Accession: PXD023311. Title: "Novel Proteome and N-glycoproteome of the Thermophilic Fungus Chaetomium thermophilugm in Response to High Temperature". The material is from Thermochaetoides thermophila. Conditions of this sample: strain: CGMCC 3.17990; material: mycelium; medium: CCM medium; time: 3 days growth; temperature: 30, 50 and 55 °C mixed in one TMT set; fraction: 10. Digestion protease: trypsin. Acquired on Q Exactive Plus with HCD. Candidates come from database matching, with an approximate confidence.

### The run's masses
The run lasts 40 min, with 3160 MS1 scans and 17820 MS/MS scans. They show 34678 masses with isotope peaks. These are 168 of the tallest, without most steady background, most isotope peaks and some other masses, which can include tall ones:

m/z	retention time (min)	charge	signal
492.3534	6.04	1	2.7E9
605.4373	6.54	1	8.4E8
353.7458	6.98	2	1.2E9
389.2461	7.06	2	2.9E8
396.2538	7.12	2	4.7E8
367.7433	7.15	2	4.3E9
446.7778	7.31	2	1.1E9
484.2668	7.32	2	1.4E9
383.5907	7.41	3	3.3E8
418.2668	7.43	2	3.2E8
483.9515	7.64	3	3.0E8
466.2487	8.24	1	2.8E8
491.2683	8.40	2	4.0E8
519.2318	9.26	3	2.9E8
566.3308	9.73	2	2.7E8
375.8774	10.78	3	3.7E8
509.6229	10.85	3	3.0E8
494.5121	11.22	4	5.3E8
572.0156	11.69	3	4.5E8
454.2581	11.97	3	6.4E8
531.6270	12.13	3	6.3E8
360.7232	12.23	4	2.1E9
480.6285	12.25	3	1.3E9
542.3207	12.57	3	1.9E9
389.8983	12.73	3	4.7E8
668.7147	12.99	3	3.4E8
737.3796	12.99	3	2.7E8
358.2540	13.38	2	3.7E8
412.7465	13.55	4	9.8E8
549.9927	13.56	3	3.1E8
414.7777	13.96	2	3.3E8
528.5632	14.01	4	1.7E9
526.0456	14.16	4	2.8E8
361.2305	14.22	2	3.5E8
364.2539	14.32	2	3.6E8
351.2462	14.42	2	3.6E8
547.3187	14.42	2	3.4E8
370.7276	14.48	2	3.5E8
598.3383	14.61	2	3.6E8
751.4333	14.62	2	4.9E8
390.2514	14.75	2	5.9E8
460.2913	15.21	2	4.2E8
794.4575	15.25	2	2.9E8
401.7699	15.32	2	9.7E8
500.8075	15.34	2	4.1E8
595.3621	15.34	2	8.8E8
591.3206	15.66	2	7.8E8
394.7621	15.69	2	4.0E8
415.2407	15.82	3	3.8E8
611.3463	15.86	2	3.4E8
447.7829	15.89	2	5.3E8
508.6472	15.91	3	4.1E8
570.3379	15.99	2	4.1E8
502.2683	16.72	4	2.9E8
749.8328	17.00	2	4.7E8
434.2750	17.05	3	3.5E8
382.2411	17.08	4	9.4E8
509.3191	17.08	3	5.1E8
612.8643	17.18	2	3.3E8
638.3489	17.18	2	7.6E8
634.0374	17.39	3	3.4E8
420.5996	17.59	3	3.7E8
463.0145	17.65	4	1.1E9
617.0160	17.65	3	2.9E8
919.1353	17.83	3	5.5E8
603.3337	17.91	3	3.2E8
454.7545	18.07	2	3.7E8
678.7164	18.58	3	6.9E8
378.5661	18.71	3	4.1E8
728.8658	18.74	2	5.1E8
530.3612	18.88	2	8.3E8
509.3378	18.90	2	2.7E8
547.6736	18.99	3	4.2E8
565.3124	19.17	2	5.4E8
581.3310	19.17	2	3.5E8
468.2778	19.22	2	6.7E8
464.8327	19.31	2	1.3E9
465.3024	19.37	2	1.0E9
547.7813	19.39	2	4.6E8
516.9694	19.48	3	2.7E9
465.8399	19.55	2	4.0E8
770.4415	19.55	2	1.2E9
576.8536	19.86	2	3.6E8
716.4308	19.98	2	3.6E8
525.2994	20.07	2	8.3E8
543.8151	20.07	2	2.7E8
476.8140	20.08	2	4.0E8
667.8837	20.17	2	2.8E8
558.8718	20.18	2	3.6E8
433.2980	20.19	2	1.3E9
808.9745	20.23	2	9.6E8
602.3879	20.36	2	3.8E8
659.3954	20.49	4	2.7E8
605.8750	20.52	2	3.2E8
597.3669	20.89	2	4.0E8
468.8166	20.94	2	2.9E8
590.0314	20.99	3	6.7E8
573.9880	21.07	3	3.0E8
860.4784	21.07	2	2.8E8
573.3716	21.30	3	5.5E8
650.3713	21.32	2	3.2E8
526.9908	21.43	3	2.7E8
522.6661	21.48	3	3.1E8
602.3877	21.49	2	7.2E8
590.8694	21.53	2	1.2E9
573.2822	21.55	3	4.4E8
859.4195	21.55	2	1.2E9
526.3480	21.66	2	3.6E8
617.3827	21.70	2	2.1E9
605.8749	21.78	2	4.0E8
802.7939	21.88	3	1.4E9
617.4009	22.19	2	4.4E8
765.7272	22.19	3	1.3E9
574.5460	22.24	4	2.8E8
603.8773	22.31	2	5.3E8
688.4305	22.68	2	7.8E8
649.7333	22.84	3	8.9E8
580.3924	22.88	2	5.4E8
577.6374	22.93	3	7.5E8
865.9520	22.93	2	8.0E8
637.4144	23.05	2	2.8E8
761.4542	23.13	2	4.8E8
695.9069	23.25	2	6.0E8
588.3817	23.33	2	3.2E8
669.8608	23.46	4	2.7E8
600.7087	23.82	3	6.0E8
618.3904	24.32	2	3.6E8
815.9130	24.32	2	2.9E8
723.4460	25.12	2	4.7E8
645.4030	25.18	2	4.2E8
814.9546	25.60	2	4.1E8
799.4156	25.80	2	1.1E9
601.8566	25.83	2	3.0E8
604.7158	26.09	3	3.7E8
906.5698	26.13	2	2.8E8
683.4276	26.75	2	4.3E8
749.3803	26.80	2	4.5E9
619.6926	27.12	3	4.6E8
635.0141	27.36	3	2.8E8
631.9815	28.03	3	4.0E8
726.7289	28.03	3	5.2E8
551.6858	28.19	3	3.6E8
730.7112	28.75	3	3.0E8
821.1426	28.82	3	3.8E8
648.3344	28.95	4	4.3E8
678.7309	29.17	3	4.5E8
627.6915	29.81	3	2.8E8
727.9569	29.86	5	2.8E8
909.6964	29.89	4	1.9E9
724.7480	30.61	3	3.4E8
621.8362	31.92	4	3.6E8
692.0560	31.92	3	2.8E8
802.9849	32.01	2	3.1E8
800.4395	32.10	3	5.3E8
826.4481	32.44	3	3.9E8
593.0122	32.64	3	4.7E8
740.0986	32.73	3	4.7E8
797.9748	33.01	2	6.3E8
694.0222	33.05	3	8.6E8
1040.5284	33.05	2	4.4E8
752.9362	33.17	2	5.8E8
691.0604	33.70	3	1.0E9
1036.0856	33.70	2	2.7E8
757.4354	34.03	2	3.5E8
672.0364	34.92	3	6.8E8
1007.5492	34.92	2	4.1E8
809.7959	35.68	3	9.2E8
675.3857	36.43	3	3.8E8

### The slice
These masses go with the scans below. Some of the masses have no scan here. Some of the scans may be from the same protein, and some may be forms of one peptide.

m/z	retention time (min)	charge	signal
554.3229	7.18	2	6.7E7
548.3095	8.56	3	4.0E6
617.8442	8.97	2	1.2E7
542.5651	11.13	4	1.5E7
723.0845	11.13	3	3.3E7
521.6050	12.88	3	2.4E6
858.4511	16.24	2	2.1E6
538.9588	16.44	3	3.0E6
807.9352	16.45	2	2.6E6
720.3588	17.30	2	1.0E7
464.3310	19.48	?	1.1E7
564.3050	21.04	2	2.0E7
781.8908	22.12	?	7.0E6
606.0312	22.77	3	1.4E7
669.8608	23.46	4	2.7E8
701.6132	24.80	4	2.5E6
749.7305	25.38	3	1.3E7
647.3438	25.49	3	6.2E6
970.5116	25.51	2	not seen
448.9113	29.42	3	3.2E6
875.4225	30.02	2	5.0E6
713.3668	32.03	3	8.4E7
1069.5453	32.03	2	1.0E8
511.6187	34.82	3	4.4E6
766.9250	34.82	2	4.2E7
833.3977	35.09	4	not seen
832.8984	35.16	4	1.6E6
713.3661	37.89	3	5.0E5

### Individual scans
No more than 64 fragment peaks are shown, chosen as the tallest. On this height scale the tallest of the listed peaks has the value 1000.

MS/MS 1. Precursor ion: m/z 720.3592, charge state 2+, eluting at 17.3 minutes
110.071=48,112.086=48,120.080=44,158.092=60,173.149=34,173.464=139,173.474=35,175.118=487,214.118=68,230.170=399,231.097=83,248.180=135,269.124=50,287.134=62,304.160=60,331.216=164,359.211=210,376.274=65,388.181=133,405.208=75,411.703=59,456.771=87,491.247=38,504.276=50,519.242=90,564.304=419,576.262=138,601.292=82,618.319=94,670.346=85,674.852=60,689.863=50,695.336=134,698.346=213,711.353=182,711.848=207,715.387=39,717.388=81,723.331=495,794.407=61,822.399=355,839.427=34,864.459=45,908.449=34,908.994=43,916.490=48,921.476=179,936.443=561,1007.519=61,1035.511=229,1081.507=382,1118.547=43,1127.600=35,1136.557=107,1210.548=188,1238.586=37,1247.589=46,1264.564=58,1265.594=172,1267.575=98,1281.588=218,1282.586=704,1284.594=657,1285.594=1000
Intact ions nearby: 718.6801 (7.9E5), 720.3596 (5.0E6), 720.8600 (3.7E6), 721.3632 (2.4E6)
Top hit: [+229.1629]-EC[+57.0215]GFVNVTER
Confidence: confident
What each peak is:
175.118	y1
304.160	y2
405.208	y3
504.276	y4
618.319	y5
717.388	y6
864.459	y7
921.476	y8
1081.507	y9
359.211	b1
519.242	b2
576.262	b3
723.331	b4
822.399	b5
936.443	b6
1035.511	b7
1136.557	b8
1265.594	b9
158.092	y1-NH3
287.134	y2-NH3
388.181	y3-NH3
601.292	y5-NH3
1118.547	b8-H2O
1247.589	b9-H2O
331.216	a1
491.247	a2
695.336	a4
794.407	a5
908.449	a6
1007.519	a7
711.353	precursor-H2O^2+
711.848	precursor-NH3^2+
214.118	int. VN
231.097	int. TE
112.086	immonium R-NH3
120.080	immonium F
230.170	tag ion

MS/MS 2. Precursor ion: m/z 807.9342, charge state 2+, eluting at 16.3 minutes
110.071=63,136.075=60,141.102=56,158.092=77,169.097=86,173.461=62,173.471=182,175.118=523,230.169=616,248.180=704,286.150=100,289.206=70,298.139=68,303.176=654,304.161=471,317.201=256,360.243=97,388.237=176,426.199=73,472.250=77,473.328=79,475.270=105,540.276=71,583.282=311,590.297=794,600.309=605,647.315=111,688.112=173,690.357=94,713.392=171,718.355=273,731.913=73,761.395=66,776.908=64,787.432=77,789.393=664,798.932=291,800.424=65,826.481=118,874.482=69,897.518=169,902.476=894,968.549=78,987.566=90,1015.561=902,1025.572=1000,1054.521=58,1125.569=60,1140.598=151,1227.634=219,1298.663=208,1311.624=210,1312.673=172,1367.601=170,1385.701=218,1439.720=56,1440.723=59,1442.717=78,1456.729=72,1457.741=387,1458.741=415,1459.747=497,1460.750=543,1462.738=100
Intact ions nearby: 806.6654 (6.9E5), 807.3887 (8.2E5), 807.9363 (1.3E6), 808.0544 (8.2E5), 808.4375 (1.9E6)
Top hit: [+229.1629]-SASDGAALIPAEQR
Confidence: confident
What each peak is:
175.118	y1
303.176	y2
600.309	y5
713.392	y6
826.481	y7
897.518	y8
968.549	y9
1025.572	y10
1140.598	y11
1227.634	y12
1298.663	y13
317.201	b1
388.237	b2
475.270	b3
590.297	b4
647.315	b5
718.355	b6
789.393	b7
902.476	b8
1015.561	b9
158.092	y1-NH3
286.150	y2-NH3
583.282	y5-NH3
289.206	a1
360.243	a2
690.357	a6
761.395	a7
874.482	a8
987.566	a9
798.932	precursor-H2O^2+
141.102	int. PA-CO
169.097	int. PA
298.139	int. PAE
426.199	int. PAEQ
230.169	tag ion

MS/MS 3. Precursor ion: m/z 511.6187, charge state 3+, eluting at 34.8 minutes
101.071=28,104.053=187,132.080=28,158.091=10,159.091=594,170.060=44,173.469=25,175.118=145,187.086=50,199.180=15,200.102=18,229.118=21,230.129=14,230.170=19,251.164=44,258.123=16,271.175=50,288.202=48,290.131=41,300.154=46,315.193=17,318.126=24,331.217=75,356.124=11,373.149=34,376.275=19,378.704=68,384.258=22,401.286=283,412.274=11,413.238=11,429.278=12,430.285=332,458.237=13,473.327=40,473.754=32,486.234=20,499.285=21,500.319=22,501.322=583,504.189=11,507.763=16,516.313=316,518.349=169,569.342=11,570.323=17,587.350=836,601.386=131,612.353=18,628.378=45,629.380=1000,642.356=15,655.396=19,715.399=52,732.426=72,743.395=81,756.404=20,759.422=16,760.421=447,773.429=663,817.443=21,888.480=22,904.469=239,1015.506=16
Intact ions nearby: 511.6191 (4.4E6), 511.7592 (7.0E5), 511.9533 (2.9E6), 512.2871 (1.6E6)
Top hit: [+229.1629]-TVAQMWADLIR
Confidence: confident
What each peak is:
175.118	y1
288.202	y2
401.286	y3
516.313	y4
587.350	y5
773.429	y6
904.469	y7
331.217	b1
430.285	b2
501.322	b3
629.380	b4
760.421	b5
158.091	y1-NH3
271.175	y2-NH3
384.258	y3-NH3
499.285	y4-NH3
569.342	y5-H2O
570.323	y5-NH3
756.404	y6-NH3
378.704	y6-NH3^2+
1015.506	y8-NH3
507.763	y8-H2O^2+
412.274	b2-H2O
612.353	b4-NH3
743.395	b5-NH3
473.327	a3
601.386	a4
732.426	a5
200.102	int. AQ
229.118	int. DL
230.129	int. WA-CO
258.123	int. WA
290.131	int. MW-CO
300.154	int. ADL
318.126	int. MW
373.149	int. WAD
413.238	int. ADLI
486.234	int. WADL
504.189	int. MWAD
101.071	immonium Q
104.053	immonium M
159.091	immonium W
230.170	tag ion

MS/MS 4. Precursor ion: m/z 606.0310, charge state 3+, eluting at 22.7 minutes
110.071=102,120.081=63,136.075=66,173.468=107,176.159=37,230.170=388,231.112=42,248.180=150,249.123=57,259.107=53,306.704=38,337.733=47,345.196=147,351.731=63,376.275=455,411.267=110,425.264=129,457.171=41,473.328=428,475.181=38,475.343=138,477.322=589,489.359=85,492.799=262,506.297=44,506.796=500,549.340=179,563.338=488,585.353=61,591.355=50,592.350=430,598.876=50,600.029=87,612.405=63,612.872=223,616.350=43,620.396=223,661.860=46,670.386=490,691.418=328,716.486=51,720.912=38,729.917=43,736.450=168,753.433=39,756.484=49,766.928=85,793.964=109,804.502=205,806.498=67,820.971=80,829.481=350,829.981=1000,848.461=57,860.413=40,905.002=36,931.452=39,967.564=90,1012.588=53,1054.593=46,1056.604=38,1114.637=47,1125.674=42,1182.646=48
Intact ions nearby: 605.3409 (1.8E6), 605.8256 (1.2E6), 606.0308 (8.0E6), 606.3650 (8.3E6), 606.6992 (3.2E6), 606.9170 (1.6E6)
Top hit: [+229.1629]-DK[+229.1629]FYLVDTK[+229.1629]
Confidence: confident
What each peak is:
376.275	y1
477.322	y2
592.350	y3
691.418	y4
804.502	y5
967.564	y6
1114.637	y7
736.450	y8^2+
345.196	b1
351.731	b2^2+
425.264	b3^2+
1012.588	b4
506.796	b4^2+
1125.674	b5
563.338	b5^2+
612.872	b6^2+
670.386	b7^2+
720.912	b8^2+
600.029	precursor-H2O^3+
120.081	immonium F
136.075	immonium Y
230.170	tag ion

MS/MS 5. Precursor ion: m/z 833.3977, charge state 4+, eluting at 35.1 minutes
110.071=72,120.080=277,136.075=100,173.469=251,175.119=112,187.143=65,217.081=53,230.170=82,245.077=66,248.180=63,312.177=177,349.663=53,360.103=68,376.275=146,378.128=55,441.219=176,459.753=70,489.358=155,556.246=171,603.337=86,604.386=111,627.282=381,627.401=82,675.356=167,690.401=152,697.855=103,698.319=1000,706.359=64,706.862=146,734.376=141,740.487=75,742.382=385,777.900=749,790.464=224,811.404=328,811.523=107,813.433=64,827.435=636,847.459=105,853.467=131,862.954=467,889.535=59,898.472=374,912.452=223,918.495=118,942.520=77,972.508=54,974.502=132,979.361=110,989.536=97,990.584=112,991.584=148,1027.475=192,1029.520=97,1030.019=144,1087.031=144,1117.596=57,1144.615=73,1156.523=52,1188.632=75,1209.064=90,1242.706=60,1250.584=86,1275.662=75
Top hit: [+229.1629]-LMEMLAAQASHAAVAAFDDEDTIAADEHR via the M+2 peak
Confidence: confident
What each peak is:
175.119	y1
312.177	y2
441.219	y3
556.246	y4
627.282	y5
698.319	y6
349.663	y6^2+
811.404	y7
912.452	y8
1027.475	y9
1156.523	y10
603.337	b3
734.376	b4
847.459	b5
918.495	b6
989.536	b7
1117.596	b8
1188.632	b9
1275.662	b10
706.862	b11^2+
742.382	b12^2+
777.900	b13^2+
827.435	b14^2+
862.954	b15^2+
898.472	b16^2+
1029.520	b18^2+
1087.031	b19^2+
1209.064	b21^2+
697.855	b11-H2O^2+
1250.584	b22-H2O^2+
217.081	int. DT
245.077	int. DE
360.103	int. DDE
378.128	int. FDD
110.071	immonium H
120.080	immonium F
230.170	tag ion
1030.019	b18^2+ isotope

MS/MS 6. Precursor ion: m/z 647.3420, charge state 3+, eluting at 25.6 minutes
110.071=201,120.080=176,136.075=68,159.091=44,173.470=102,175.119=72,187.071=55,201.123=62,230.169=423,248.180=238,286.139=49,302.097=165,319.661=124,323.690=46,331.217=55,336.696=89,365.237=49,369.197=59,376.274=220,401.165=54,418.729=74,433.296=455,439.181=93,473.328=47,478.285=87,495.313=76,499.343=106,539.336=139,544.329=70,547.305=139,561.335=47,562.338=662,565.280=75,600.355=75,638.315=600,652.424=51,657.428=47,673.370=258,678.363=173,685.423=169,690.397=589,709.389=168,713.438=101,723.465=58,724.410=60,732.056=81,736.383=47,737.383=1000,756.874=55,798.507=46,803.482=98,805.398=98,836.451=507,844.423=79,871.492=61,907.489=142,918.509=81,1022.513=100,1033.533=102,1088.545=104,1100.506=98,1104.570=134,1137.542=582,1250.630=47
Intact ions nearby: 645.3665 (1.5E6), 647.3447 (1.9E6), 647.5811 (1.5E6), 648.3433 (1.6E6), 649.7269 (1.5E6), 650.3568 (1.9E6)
Top hit: [+229.1629]-TFC[+57.0215]VVADDLQE[+57.0215]K[+229.1629]
Confidence: fairly confident
What each peak is:
376.274	y1
562.338	y2
690.397	y3
803.482	y4
918.509	y5
1033.533	y6
1104.570	y7
331.217	b1
478.285	b2
638.315	b3
737.383	b4
836.451	b5
907.489	b6
1022.513	b7
1137.542	b8
1250.630	b9
544.329	y2-H2O
673.370	y3-NH3
336.696	y3-H2O^2+
709.389	a4
187.071	int. AD
286.139	int. VAD
302.097	int. ADD
401.165	int. VADD
120.080	immonium F
230.169	tag ion

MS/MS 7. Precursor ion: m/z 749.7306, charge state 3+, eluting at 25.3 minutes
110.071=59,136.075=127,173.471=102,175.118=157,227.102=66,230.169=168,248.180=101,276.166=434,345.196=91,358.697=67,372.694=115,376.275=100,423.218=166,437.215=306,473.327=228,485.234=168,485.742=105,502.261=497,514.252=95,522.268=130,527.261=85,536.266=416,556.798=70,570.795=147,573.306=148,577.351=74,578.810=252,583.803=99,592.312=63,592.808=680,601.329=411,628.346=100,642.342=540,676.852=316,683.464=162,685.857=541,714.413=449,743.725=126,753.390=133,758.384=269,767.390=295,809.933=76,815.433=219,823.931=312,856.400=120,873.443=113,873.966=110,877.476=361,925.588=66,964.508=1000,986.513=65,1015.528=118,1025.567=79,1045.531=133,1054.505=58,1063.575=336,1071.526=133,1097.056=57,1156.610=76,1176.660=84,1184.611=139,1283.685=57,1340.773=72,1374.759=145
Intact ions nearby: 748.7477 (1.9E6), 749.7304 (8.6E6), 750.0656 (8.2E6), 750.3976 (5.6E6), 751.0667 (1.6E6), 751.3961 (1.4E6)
Top hit: [+229.1629]-DRNEEPTLVSYIVPETR
Confidence: confident
What each peak is:
175.118	y1
276.166	y2
502.261	y4
601.329	y5
714.413	y6
877.476	y7
964.508	y8
1063.575	y9
1176.660	y10
1374.759	y12
345.196	b1
372.694	b4^2+
437.215	b5^2+
485.742	b6^2+
1071.526	b7
536.266	b7^2+
1184.611	b8
592.808	b8^2+
1283.685	b9
642.342	b9^2+
685.857	b10^2+
767.390	b11^2+
823.931	b12^2+
986.513	b15^2+
485.234	y4-NH3
856.400	b5-NH3
1054.505	b7-NH3
527.261	b7-H2O^2+
583.803	b8-H2O^2+
676.852	b10-H2O^2+
758.384	b11-H2O^2+
1156.610	a8
743.725	precursor-H2O^3+
227.102	int. EP
136.075	immonium Y
230.169	tag ion

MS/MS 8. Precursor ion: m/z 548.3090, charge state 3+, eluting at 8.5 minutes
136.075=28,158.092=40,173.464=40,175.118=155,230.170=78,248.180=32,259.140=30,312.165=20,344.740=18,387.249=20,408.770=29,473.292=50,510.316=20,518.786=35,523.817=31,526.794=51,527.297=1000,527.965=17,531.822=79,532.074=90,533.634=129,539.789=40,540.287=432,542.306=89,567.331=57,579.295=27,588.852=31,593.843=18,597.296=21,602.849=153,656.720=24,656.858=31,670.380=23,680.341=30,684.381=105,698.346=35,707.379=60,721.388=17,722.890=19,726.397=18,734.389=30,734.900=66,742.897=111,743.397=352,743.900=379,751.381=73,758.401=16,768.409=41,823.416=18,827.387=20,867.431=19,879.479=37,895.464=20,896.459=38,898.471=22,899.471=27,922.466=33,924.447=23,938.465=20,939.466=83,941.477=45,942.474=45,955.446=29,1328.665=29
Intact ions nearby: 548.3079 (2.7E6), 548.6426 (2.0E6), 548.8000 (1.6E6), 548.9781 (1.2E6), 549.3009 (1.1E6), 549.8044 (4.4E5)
Top hit: [+229.1629]-TK[+229.1629]QETSAYTR
Confidence: confident
What each peak is:
175.118	y1
597.296	y5
698.346	y6
827.387	y7
955.446	y8
656.858	y9^2+
344.740	b2^2+
408.770	b3^2+
473.292	b4^2+
523.817	b5^2+
567.331	b6^2+
602.849	b7^2+
684.381	b8^2+
734.900	b9^2+
158.092	y1-NH3
259.140	y2-NH3
680.341	y6-H2O
593.843	b7-H2O^2+
726.397	b9-NH3^2+
542.306	precursor-H2O^3+
136.075	immonium Y
230.170	tag ion

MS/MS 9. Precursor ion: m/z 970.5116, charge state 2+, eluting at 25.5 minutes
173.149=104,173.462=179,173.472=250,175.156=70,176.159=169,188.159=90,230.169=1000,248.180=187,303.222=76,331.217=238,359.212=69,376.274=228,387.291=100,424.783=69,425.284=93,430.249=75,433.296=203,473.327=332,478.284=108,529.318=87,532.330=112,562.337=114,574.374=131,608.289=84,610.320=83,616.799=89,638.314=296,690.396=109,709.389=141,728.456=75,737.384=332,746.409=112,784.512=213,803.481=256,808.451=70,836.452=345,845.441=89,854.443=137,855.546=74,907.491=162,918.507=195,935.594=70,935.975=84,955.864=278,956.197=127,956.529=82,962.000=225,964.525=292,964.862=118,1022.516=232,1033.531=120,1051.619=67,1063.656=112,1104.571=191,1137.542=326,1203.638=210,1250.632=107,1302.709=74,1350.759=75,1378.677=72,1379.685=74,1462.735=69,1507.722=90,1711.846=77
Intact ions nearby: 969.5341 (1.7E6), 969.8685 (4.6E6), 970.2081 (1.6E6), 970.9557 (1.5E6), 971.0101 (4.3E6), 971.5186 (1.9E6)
The same neutral mass as scan 6, in a different charge state and at about the same time. The peaks in common include scan 6's b9, y1, y2, y3, y4, y5, y6 and y7.
Top hit: [+229.1629]-TFC[+57.0215]VVADDLQE[+57.0215]K[+229.1629]
Confidence: fairly confident
What each peak is:
376.274	y1
562.337	y2
690.396	y3
803.481	y4
918.507	y5
1033.531	y6
1104.571	y7
1203.638	y8
1302.709	y9
1462.735	y10
331.217	b1
478.284	b2
638.314	b3
737.384	b4
836.452	b5
907.491	b6
1022.516	b7
1137.542	b8
1250.632	b9
1378.677	b10
303.222	a1
610.320	a3
709.389	a4
808.451	a5
962.000	precursor-NH3^2+
230.169	tag ion
1379.685	b10 isotope

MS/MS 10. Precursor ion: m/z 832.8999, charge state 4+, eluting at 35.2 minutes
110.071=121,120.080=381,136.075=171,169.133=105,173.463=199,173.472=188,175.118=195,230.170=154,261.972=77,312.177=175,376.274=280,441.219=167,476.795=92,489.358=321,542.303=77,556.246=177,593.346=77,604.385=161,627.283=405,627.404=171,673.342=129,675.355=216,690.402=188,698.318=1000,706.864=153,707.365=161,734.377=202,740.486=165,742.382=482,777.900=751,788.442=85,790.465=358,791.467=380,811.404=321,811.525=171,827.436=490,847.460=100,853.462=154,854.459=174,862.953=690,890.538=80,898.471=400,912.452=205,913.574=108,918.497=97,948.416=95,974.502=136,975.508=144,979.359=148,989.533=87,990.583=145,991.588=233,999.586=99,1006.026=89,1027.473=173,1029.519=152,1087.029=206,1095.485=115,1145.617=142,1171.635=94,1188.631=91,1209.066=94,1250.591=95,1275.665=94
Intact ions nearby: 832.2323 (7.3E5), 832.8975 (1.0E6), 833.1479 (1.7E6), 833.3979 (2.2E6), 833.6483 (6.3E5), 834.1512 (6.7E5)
Top hit: [+229.1629]-LMEMLAAQASHAAVAAFDDEDTIAADEHR
Confidence: confident
What each peak is:
175.118	y1
312.177	y2
441.219	y3
556.246	y4
627.283	y5
698.318	y6
811.404	y7
912.452	y8
1027.473	y9
734.377	b4
847.460	b5
918.497	b6
989.533	b7
1188.631	b9
1275.665	b10
706.864	b11^2+
742.382	b12^2+
777.900	b13^2+
827.436	b14^2+
862.953	b15^2+
898.471	b16^2+
1029.519	b18^2+
1087.029	b19^2+
1209.066	b21^2+
1250.591	b22-H2O^2+
110.071	immonium H
120.080	immonium F
230.170	tag ion
707.365	b11^2+ isotope

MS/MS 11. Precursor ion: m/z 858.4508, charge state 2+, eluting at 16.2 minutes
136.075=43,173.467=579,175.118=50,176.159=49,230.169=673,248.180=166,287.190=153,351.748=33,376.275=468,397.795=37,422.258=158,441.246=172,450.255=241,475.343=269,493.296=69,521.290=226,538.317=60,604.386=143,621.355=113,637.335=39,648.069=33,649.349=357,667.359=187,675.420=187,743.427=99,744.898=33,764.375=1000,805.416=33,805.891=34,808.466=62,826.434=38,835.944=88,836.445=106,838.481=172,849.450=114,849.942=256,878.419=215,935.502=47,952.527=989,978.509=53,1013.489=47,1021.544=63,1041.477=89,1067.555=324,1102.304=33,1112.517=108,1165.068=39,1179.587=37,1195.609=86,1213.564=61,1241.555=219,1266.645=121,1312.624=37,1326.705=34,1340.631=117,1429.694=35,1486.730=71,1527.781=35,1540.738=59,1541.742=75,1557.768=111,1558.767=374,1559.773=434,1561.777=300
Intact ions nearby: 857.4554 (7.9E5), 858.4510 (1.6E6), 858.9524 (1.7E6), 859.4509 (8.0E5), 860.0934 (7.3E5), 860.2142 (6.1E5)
Top hit: [+229.1629]-GYAQN[+0.9840]NYAEVK[+229.1629]
Confidence: confident
What each peak is:
376.275	y1
475.343	y2
604.386	y3
675.420	y4
838.481	y5
952.527	y6
1067.555	y7
1195.609	y8
1266.645	y9
1429.694	y10
287.190	b1
450.255	b2
521.290	b3
649.349	b4
764.375	b5
878.419	b6
1041.477	b7
1112.517	b8
1241.555	b9
1340.631	b10
935.502	y6-NH3
422.258	a2
493.296	a3
621.355	a4
1013.489	a7
1213.564	a9
1312.624	a10
849.450	precursor-H2O^2+
849.942	precursor-NH3^2+
136.075	immonium Y
230.169	tag ion

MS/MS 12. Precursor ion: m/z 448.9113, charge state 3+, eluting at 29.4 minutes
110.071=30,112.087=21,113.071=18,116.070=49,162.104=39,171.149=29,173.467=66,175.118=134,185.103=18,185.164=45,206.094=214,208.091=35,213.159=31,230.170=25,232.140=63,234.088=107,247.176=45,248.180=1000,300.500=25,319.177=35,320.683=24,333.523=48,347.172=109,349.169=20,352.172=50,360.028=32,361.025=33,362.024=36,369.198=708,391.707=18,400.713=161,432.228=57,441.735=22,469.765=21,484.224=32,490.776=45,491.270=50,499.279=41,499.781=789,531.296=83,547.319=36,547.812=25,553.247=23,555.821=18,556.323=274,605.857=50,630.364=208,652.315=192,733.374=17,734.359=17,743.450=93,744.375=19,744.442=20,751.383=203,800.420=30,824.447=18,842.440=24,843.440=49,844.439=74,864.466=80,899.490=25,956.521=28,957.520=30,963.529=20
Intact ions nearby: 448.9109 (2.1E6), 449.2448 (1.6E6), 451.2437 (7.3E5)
Top hit: no confident match

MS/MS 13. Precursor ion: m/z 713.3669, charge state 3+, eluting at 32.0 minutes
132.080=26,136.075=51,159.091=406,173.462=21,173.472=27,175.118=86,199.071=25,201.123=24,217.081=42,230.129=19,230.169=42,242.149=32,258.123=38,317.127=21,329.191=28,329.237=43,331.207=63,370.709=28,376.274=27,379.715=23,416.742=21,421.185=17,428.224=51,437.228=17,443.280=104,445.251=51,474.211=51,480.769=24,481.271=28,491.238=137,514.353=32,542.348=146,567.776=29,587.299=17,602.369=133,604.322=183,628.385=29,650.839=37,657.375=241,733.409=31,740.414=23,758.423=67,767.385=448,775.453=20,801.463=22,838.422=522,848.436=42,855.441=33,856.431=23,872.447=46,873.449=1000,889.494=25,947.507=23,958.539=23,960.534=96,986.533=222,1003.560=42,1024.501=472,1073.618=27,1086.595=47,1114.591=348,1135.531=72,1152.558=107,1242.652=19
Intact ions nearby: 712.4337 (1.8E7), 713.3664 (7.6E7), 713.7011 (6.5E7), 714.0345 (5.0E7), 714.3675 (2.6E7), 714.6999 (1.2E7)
Top hit: [+229.1629]-VNVDTDLQWAYLC[+57.0215]GVR
Confidence: confident
What each peak is:
175.118	y1
331.207	y3
491.238	y4
604.322	y5
767.385	y6
838.422	y7
1024.501	y8
1152.558	y9
329.237	b1
443.280	b2
542.348	b3
657.375	b4
758.423	b5
873.449	b6
986.533	b7
1114.591	b8
474.211	y4-NH3
587.299	y5-NH3
1135.531	y9-NH3
740.414	b5-H2O
855.441	b6-H2O
514.353	a3
958.539	a7
1086.595	a8
199.071	int. DT-H2O
217.081	int. DT
230.129	int. WA-CO
242.149	int. LQ
258.123	int. WA
317.127	int. C[+57.0215]GV
421.185	int. WAY
136.075	immonium Y
159.091	immonium W
230.169	tag ion

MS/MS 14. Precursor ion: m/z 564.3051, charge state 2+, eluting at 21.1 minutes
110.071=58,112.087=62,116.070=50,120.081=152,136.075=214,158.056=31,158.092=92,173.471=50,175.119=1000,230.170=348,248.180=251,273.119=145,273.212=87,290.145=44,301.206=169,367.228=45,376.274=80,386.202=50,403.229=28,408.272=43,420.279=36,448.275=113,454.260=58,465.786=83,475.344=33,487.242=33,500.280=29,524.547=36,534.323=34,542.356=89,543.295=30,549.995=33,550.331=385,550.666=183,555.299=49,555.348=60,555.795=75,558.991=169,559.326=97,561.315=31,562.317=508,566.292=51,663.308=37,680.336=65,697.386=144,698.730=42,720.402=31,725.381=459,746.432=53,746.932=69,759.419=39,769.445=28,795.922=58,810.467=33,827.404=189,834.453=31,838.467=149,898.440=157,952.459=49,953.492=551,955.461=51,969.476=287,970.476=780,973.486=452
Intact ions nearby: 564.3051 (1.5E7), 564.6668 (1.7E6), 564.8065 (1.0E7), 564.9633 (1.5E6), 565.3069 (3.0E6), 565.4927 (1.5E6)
Top hit: [+229.1629]-AFNYLDR
Confidence: confident
What each peak is:
175.119	y1
290.145	y2
403.229	y3
566.292	y4
680.336	y5
827.404	y6
301.206	b1
448.275	b2
562.317	b3
725.381	b4
838.467	b5
953.492	b6
158.092	y1-NH3
273.119	y2-NH3
386.202	y3-NH3
663.308	y5-NH3
273.212	a1
420.279	a2
534.323	a3
697.386	a4
810.467	a5
555.299	precursor-H2O^2+
555.795	precursor-NH3^2+
112.087	immonium R-NH3
120.081	immonium F
136.075	immonium Y
230.170	tag ion

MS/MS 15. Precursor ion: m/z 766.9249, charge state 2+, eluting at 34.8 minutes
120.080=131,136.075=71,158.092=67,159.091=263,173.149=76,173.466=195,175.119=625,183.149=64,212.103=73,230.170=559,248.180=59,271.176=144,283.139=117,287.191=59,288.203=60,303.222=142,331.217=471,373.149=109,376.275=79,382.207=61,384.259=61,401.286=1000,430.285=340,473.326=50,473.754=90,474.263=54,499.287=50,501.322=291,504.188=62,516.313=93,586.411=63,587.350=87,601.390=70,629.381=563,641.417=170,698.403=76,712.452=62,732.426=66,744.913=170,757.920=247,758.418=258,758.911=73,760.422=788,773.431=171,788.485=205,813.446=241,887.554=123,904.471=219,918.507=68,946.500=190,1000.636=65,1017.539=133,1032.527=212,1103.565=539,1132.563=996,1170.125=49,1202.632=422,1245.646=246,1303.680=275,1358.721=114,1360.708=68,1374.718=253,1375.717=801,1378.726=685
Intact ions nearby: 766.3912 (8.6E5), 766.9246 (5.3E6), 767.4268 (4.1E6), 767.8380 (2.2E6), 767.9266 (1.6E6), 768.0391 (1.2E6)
Same neutral mass as scan 3, at another charge and at about the same time. Recurring here: scan 3's b5, y1, y2, y3, y4, y5, y6 and y7.
Top hit: [+229.1629]-TVAQMWADLIR
Confidence: confident
What each peak is:
175.119	y1
288.203	y2
401.286	y3
516.313	y4
587.350	y5
773.431	y6
904.471	y7
1032.527	y8
1103.565	y9
1202.632	y10
331.217	b1
430.285	b2
501.322	b3
629.381	b4
760.422	b5
946.500	b6
1017.539	b7
1132.563	b8
1245.646	b9
1358.721	b10
158.092	y1-NH3
271.176	y2-NH3
384.259	y3-NH3
499.287	y4-NH3
303.222	a1
473.326	a3
601.390	a4
732.426	a5
918.507	a6
757.920	precursor-H2O^2+
758.418	precursor-NH3^2+
373.149	int. WAD
504.188	int. MWAD
159.091	immonium W
230.170	tag ion

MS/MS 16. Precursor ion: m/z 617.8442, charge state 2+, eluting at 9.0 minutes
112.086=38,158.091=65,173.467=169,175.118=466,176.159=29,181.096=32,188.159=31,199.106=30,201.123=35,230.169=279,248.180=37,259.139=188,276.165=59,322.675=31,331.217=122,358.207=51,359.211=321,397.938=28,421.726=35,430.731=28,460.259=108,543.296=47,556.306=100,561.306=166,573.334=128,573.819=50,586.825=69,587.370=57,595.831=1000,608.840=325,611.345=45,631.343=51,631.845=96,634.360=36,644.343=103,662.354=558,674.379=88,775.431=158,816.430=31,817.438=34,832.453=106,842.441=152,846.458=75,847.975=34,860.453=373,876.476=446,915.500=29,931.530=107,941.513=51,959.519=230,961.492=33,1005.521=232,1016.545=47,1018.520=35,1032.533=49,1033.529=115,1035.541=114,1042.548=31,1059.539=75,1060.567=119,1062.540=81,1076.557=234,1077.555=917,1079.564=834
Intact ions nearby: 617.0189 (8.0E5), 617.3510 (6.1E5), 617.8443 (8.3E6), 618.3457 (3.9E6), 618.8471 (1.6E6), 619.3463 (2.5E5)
Top hit: [+229.1629]-ETTTPTVTR
Confidence: confident
What each peak is:
175.118	y1
276.165	y2
573.334	y5
674.379	y6
775.431	y7
876.476	y8
359.211	b1
460.259	b2
561.306	b3
662.354	b4
860.453	b6
959.519	b7
1060.567	b8
158.091	y1-NH3
259.139	y2-NH3
358.207	y3-NH3
556.306	y5-NH3
543.296	b3-H2O
644.343	b4-H2O
842.441	b6-H2O
941.513	b7-H2O
1042.548	b8-H2O
331.217	a1
634.360	a4
832.453	a6
931.530	a7
608.840	precursor-H2O^2+
181.096	int. TP-H2O
199.106	int. TP
201.123	int. TV
112.086	immonium R-NH3
230.169	tag ion

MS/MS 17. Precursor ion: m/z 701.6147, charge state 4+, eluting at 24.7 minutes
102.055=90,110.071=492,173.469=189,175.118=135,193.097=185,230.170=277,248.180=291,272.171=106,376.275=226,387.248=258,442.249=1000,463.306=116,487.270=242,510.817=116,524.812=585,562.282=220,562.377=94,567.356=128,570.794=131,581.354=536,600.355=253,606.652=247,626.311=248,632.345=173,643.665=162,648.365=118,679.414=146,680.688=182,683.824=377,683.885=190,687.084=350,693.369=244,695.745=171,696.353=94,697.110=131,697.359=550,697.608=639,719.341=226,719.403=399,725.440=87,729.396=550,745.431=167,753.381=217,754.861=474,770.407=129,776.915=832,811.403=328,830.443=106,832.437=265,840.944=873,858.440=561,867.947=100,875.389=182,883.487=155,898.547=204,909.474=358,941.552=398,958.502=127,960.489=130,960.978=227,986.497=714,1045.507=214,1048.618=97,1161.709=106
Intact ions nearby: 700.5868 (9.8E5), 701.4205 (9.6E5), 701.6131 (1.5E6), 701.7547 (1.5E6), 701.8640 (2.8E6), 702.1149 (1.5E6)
Top hit: [+229.1629]-AGELEEQHQDAALLADLGGPMRPR
Confidence: confident
What each peak is:
175.118	y1
272.171	y2
770.407	y7
883.487	y8
442.249	y8^2+
648.365	y12^2+
683.885	y13^2+
719.403	y14^2+
776.915	y15^2+
840.944	y16^2+
909.474	y17^2+
606.652	y17^3+
487.270	b3
600.355	b4
729.396	b5
858.440	b6
986.497	b7
562.282	b8^2+
626.311	b9^2+
683.824	b10^2+
719.341	b11^2+
754.861	b12^2+
811.403	b13^2+
867.947	b14^2+
960.978	b16^2+
696.353	y6-NH3
753.381	y7-NH3
832.437	y16-NH3^2+
830.443	a6
958.502	a7
697.110	precursor-H2O^4+
697.359	precursor-NH3^4+
102.055	immonium E
110.071	immonium H
230.170	tag ion
697.608	precursor-NH3^4+ isotope

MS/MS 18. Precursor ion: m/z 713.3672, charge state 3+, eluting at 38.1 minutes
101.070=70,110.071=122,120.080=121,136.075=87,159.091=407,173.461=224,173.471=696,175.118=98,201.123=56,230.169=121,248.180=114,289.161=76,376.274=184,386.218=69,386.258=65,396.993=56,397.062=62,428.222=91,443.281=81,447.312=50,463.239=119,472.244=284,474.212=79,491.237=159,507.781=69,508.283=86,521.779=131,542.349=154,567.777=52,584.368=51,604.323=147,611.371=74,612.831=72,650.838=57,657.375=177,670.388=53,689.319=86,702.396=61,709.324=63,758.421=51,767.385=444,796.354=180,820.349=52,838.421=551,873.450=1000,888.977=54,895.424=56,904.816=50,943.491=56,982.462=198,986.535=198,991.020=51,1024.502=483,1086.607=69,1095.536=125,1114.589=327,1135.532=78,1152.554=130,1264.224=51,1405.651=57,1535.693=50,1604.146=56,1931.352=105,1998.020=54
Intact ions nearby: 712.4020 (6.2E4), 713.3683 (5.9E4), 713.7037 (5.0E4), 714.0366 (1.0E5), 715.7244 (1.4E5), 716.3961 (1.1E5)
Same precursor as scan 13, but 6 min later. Recurring here: scan 13's b8, y1, y4, y5, y6, y7, y8 and y9.
Top hit: [+229.1629]-VNVDTDLQWAYLC[+57.0215]GVR
Confidence: confident
What each peak is:
175.118	y1
491.237	y4
604.323	y5
767.385	y6
838.421	y7
1024.502	y8
1152.554	y9
443.281	b2
542.349	b3
657.375	b4
758.421	b5
873.450	b6
986.535	b7
1114.589	b8
474.212	y4-NH3
1135.532	y9-NH3
101.070	immonium Q
136.075	immonium Y
159.091	immonium W
230.169	tag ion

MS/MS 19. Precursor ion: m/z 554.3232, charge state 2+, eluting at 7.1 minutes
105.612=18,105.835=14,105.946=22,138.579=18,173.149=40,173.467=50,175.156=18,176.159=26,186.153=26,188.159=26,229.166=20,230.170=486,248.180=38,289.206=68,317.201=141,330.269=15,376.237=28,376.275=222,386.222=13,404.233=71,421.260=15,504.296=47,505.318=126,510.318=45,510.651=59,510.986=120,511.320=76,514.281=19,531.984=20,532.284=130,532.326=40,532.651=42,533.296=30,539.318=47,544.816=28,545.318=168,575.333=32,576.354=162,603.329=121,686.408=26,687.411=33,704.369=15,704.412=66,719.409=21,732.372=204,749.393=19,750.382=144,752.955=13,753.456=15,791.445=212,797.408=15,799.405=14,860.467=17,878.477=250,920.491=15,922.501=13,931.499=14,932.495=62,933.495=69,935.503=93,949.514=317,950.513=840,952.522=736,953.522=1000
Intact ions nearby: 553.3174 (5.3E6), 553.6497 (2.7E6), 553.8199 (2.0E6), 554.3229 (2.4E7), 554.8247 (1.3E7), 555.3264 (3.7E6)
Top hit: unidentified

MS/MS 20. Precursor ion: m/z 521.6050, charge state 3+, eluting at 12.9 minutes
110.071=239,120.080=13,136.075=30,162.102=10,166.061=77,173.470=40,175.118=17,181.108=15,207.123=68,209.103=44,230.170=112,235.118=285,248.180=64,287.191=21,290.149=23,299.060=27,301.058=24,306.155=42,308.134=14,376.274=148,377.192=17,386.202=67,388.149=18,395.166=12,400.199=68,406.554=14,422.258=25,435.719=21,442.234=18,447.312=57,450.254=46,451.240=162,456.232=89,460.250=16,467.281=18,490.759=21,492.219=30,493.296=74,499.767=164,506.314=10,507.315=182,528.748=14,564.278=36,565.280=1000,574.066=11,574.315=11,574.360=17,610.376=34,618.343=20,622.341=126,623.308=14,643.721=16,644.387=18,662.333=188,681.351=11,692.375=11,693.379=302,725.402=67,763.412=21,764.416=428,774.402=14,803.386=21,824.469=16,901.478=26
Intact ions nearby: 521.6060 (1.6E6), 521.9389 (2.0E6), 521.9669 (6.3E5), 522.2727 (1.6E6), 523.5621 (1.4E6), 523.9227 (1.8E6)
Top hit: [+229.1629]-GYDPHAADMK[+229.1629]
Confidence: confident
What each peak is:
376.274	y1
507.315	y2
622.341	y3
693.379	y4
764.416	y5
901.478	y6
451.240	y6^2+
499.767	y7^2+
287.191	b1
450.254	b2
565.280	b3
662.333	b4
400.199	b5^2+
435.719	b6^2+
528.748	b8^2+
442.234	y6-H2O^2+
490.759	y7-H2O^2+
422.258	a2
181.108	int. HA-CO
207.123	int. PH-CO
209.103	int. HA
235.118	int. PH
306.155	int. PHA
377.192	int. PHAA
395.166	int. HAAD
492.219	int. PHAAD
110.071	immonium H
136.075	immonium Y
230.170	tag ion

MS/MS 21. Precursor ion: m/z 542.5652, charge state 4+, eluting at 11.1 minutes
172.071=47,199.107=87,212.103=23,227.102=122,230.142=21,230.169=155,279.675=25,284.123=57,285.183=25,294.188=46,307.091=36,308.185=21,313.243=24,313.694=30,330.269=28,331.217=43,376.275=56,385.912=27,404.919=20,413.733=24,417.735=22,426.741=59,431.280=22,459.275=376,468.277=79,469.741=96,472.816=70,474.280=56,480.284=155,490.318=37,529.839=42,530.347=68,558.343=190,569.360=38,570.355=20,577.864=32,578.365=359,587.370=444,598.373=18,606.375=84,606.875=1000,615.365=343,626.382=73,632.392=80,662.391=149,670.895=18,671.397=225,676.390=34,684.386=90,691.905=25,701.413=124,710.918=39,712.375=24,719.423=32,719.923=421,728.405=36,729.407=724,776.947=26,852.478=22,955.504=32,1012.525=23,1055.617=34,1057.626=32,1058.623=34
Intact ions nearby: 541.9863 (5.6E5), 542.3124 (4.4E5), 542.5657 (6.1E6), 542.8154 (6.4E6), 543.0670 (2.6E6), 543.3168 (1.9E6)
Top hit: [+229.1629]-TQVGNPEGPNK[+229.1629]PNK[+229.1629]
Confidence: confident
What each peak is:
376.275	y1
490.318	y2
587.370	y3
294.188	y3^2+
472.816	y4^2+
529.839	y5^2+
578.365	y6^2+
385.912	y6^3+
606.875	y7^2+
404.919	y7^3+
671.397	y8^2+
719.923	y9^2+
480.284	y9^3+
776.947	y10^2+
331.217	b1
459.275	b2
558.343	b3
615.365	b4
729.407	b5
955.504	b7
1012.525	b8
569.360	y3-H2O
662.391	y8-H2O^2+
710.918	y9-H2O^2+
712.375	b5-NH3
431.280	a2
530.347	a3
701.413	a5
172.071	int. GN
199.107	int. PE-CO
212.103	int. NP
227.102	int. PE
284.123	int. PEG
626.382	int. GPNK[+229.1629]
852.478	int. PEGPNK[+229.1629]
230.169	tag ion

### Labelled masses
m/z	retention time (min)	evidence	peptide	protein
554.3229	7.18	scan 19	unassigned	-
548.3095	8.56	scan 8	[+229.1629]-TK[+229.1629]QETSAYTR	Uncharacterized protein (G0SDQ3)
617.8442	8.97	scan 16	[+229.1629]-ETTTPTVTR	Uncharacterized protein (G0SDQ3)
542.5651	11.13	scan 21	[+229.1629]-TQVGNPEGPNK[+229.1629]PNK[+229.1629]	Fructose-bisphosphate aldolase (G0SD09)
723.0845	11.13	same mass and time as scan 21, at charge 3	[+229.1629]-TQVGNPEGPNK[+229.1629]PNK[+229.1629]	Fructose-bisphosphate aldolase (G0SD09)
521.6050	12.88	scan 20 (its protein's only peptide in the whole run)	[+229.1629]-GYDPHAADMK[+229.1629]	CTHT_0020930_2 (rests on one peptide)
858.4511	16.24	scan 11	[+229.1629]-GYAQN[+0.9840]NYAEVK[+229.1629]	Malic enzyme-like protein (G0SE23)
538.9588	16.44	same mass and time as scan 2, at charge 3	[+229.1629]-SASDGAALIPAEQR	DUF4484 domain-containing protein (G0SHJ1)
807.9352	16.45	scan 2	[+229.1629]-SASDGAALIPAEQR	DUF4484 domain-containing protein (G0SHJ1)
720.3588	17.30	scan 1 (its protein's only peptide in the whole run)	[+229.1629]-EC[+57.0215]GFVNVTER	Uncharacterized protein (G0S1L5) (rests on one peptide)
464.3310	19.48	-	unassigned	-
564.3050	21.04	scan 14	[+229.1629]-AFNYLDR	Malic enzyme-like protein (G0SE23)
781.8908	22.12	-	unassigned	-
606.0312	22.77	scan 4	[+229.1629]-DK[+229.1629]FYLVDTK[+229.1629]	Malic enzyme-like protein (G0SE23)
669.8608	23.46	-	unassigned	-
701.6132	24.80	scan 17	[+229.1629]-AGELEEQHQDAALLADLGGPMRPR	DUF4484 domain-containing protein (G0SHJ1)
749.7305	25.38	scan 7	[+229.1629]-DRNEEPTLVSYIVPETR	Alpha-aminoadipate reductase (G0SC05)
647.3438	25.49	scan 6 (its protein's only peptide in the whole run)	[+229.1629]-TFC[+57.0215]VVADDLQE[+57.0215]K[+229.1629]	Methyltransferase-like protein (G0S816) (rests on one peptide)
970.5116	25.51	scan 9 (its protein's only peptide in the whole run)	[+229.1629]-TFC[+57.0215]VVADDLQE[+57.0215]K[+229.1629]	Methyltransferase-like protein (G0S816) (rests on one peptide)
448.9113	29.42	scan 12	unassigned	-
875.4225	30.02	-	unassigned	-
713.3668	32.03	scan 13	[+229.1629]-VNVDTDLQWAYLC[+57.0215]GVR	Fructose-bisphosphate aldolase (G0SD09)
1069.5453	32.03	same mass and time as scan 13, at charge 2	[+229.1629]-VNVDTDLQWAYLC[+57.0215]GVR	Fructose-bisphosphate aldolase (G0SD09)
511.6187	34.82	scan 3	[+229.1629]-TVAQMWADLIR	Alpha-aminoadipate reductase (G0SC05)
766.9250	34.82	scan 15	[+229.1629]-TVAQMWADLIR	Alpha-aminoadipate reductase (G0SC05)
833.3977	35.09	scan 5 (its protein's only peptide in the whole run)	[+229.1629]-LMEMLAAQASHAAVAAFDDEDTIAADEHR via the M+2 peak	Allantoicase-like protein (G0RZF4) (rests on one peptide)
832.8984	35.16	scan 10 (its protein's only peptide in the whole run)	[+229.1629]-LMEMLAAQASHAAVAAFDDEDTIAADEHR	Allantoicase-like protein (G0RZF4) (rests on one peptide)
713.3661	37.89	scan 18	[+229.1629]-VNVDTDLQWAYLC[+57.0215]GVR	Fructose-bisphosphate aldolase (G0SD09)

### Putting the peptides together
- Scans 2 and 17: 2 peptides of DUF4484 domain-containing protein (CTHT_0070200, G0SHJ1, Chaetomium thermophilum). These scans cover residues 195-208 and 460-483 of its 651 residues.
- Scans 3, 7 and 15: 2 peptides of Alpha-aminoadipate reductase (CTHT_0055440, G0SC05, Chaetomium thermophilum). These scans cover residues 519-535 and 638-648 of its 1176 residues.
- Scans 4, 11 and 14: 3 peptides of Malic enzyme-like protein (CTHT_0062150, G0SE23, Chaetomium thermophilum). These scans cover residues 266-276, 527-533 and 604-612 of its 846 residues.
- Scans 8 and 16: 2 peptides of Uncharacterized protein (CTHT_0052600, G0SDQ3, Chaetomium thermophilum). These scans cover residues 550-558 and 679-688 of its 958 residues.
- Scans 13, 18 and 21: 2 peptides of Fructose-bisphosphate aldolase (CTHT_0050360, G0SD09, Chaetomium thermophilum). These scans cover residues 264-279 and 291-304 of its 337 residues.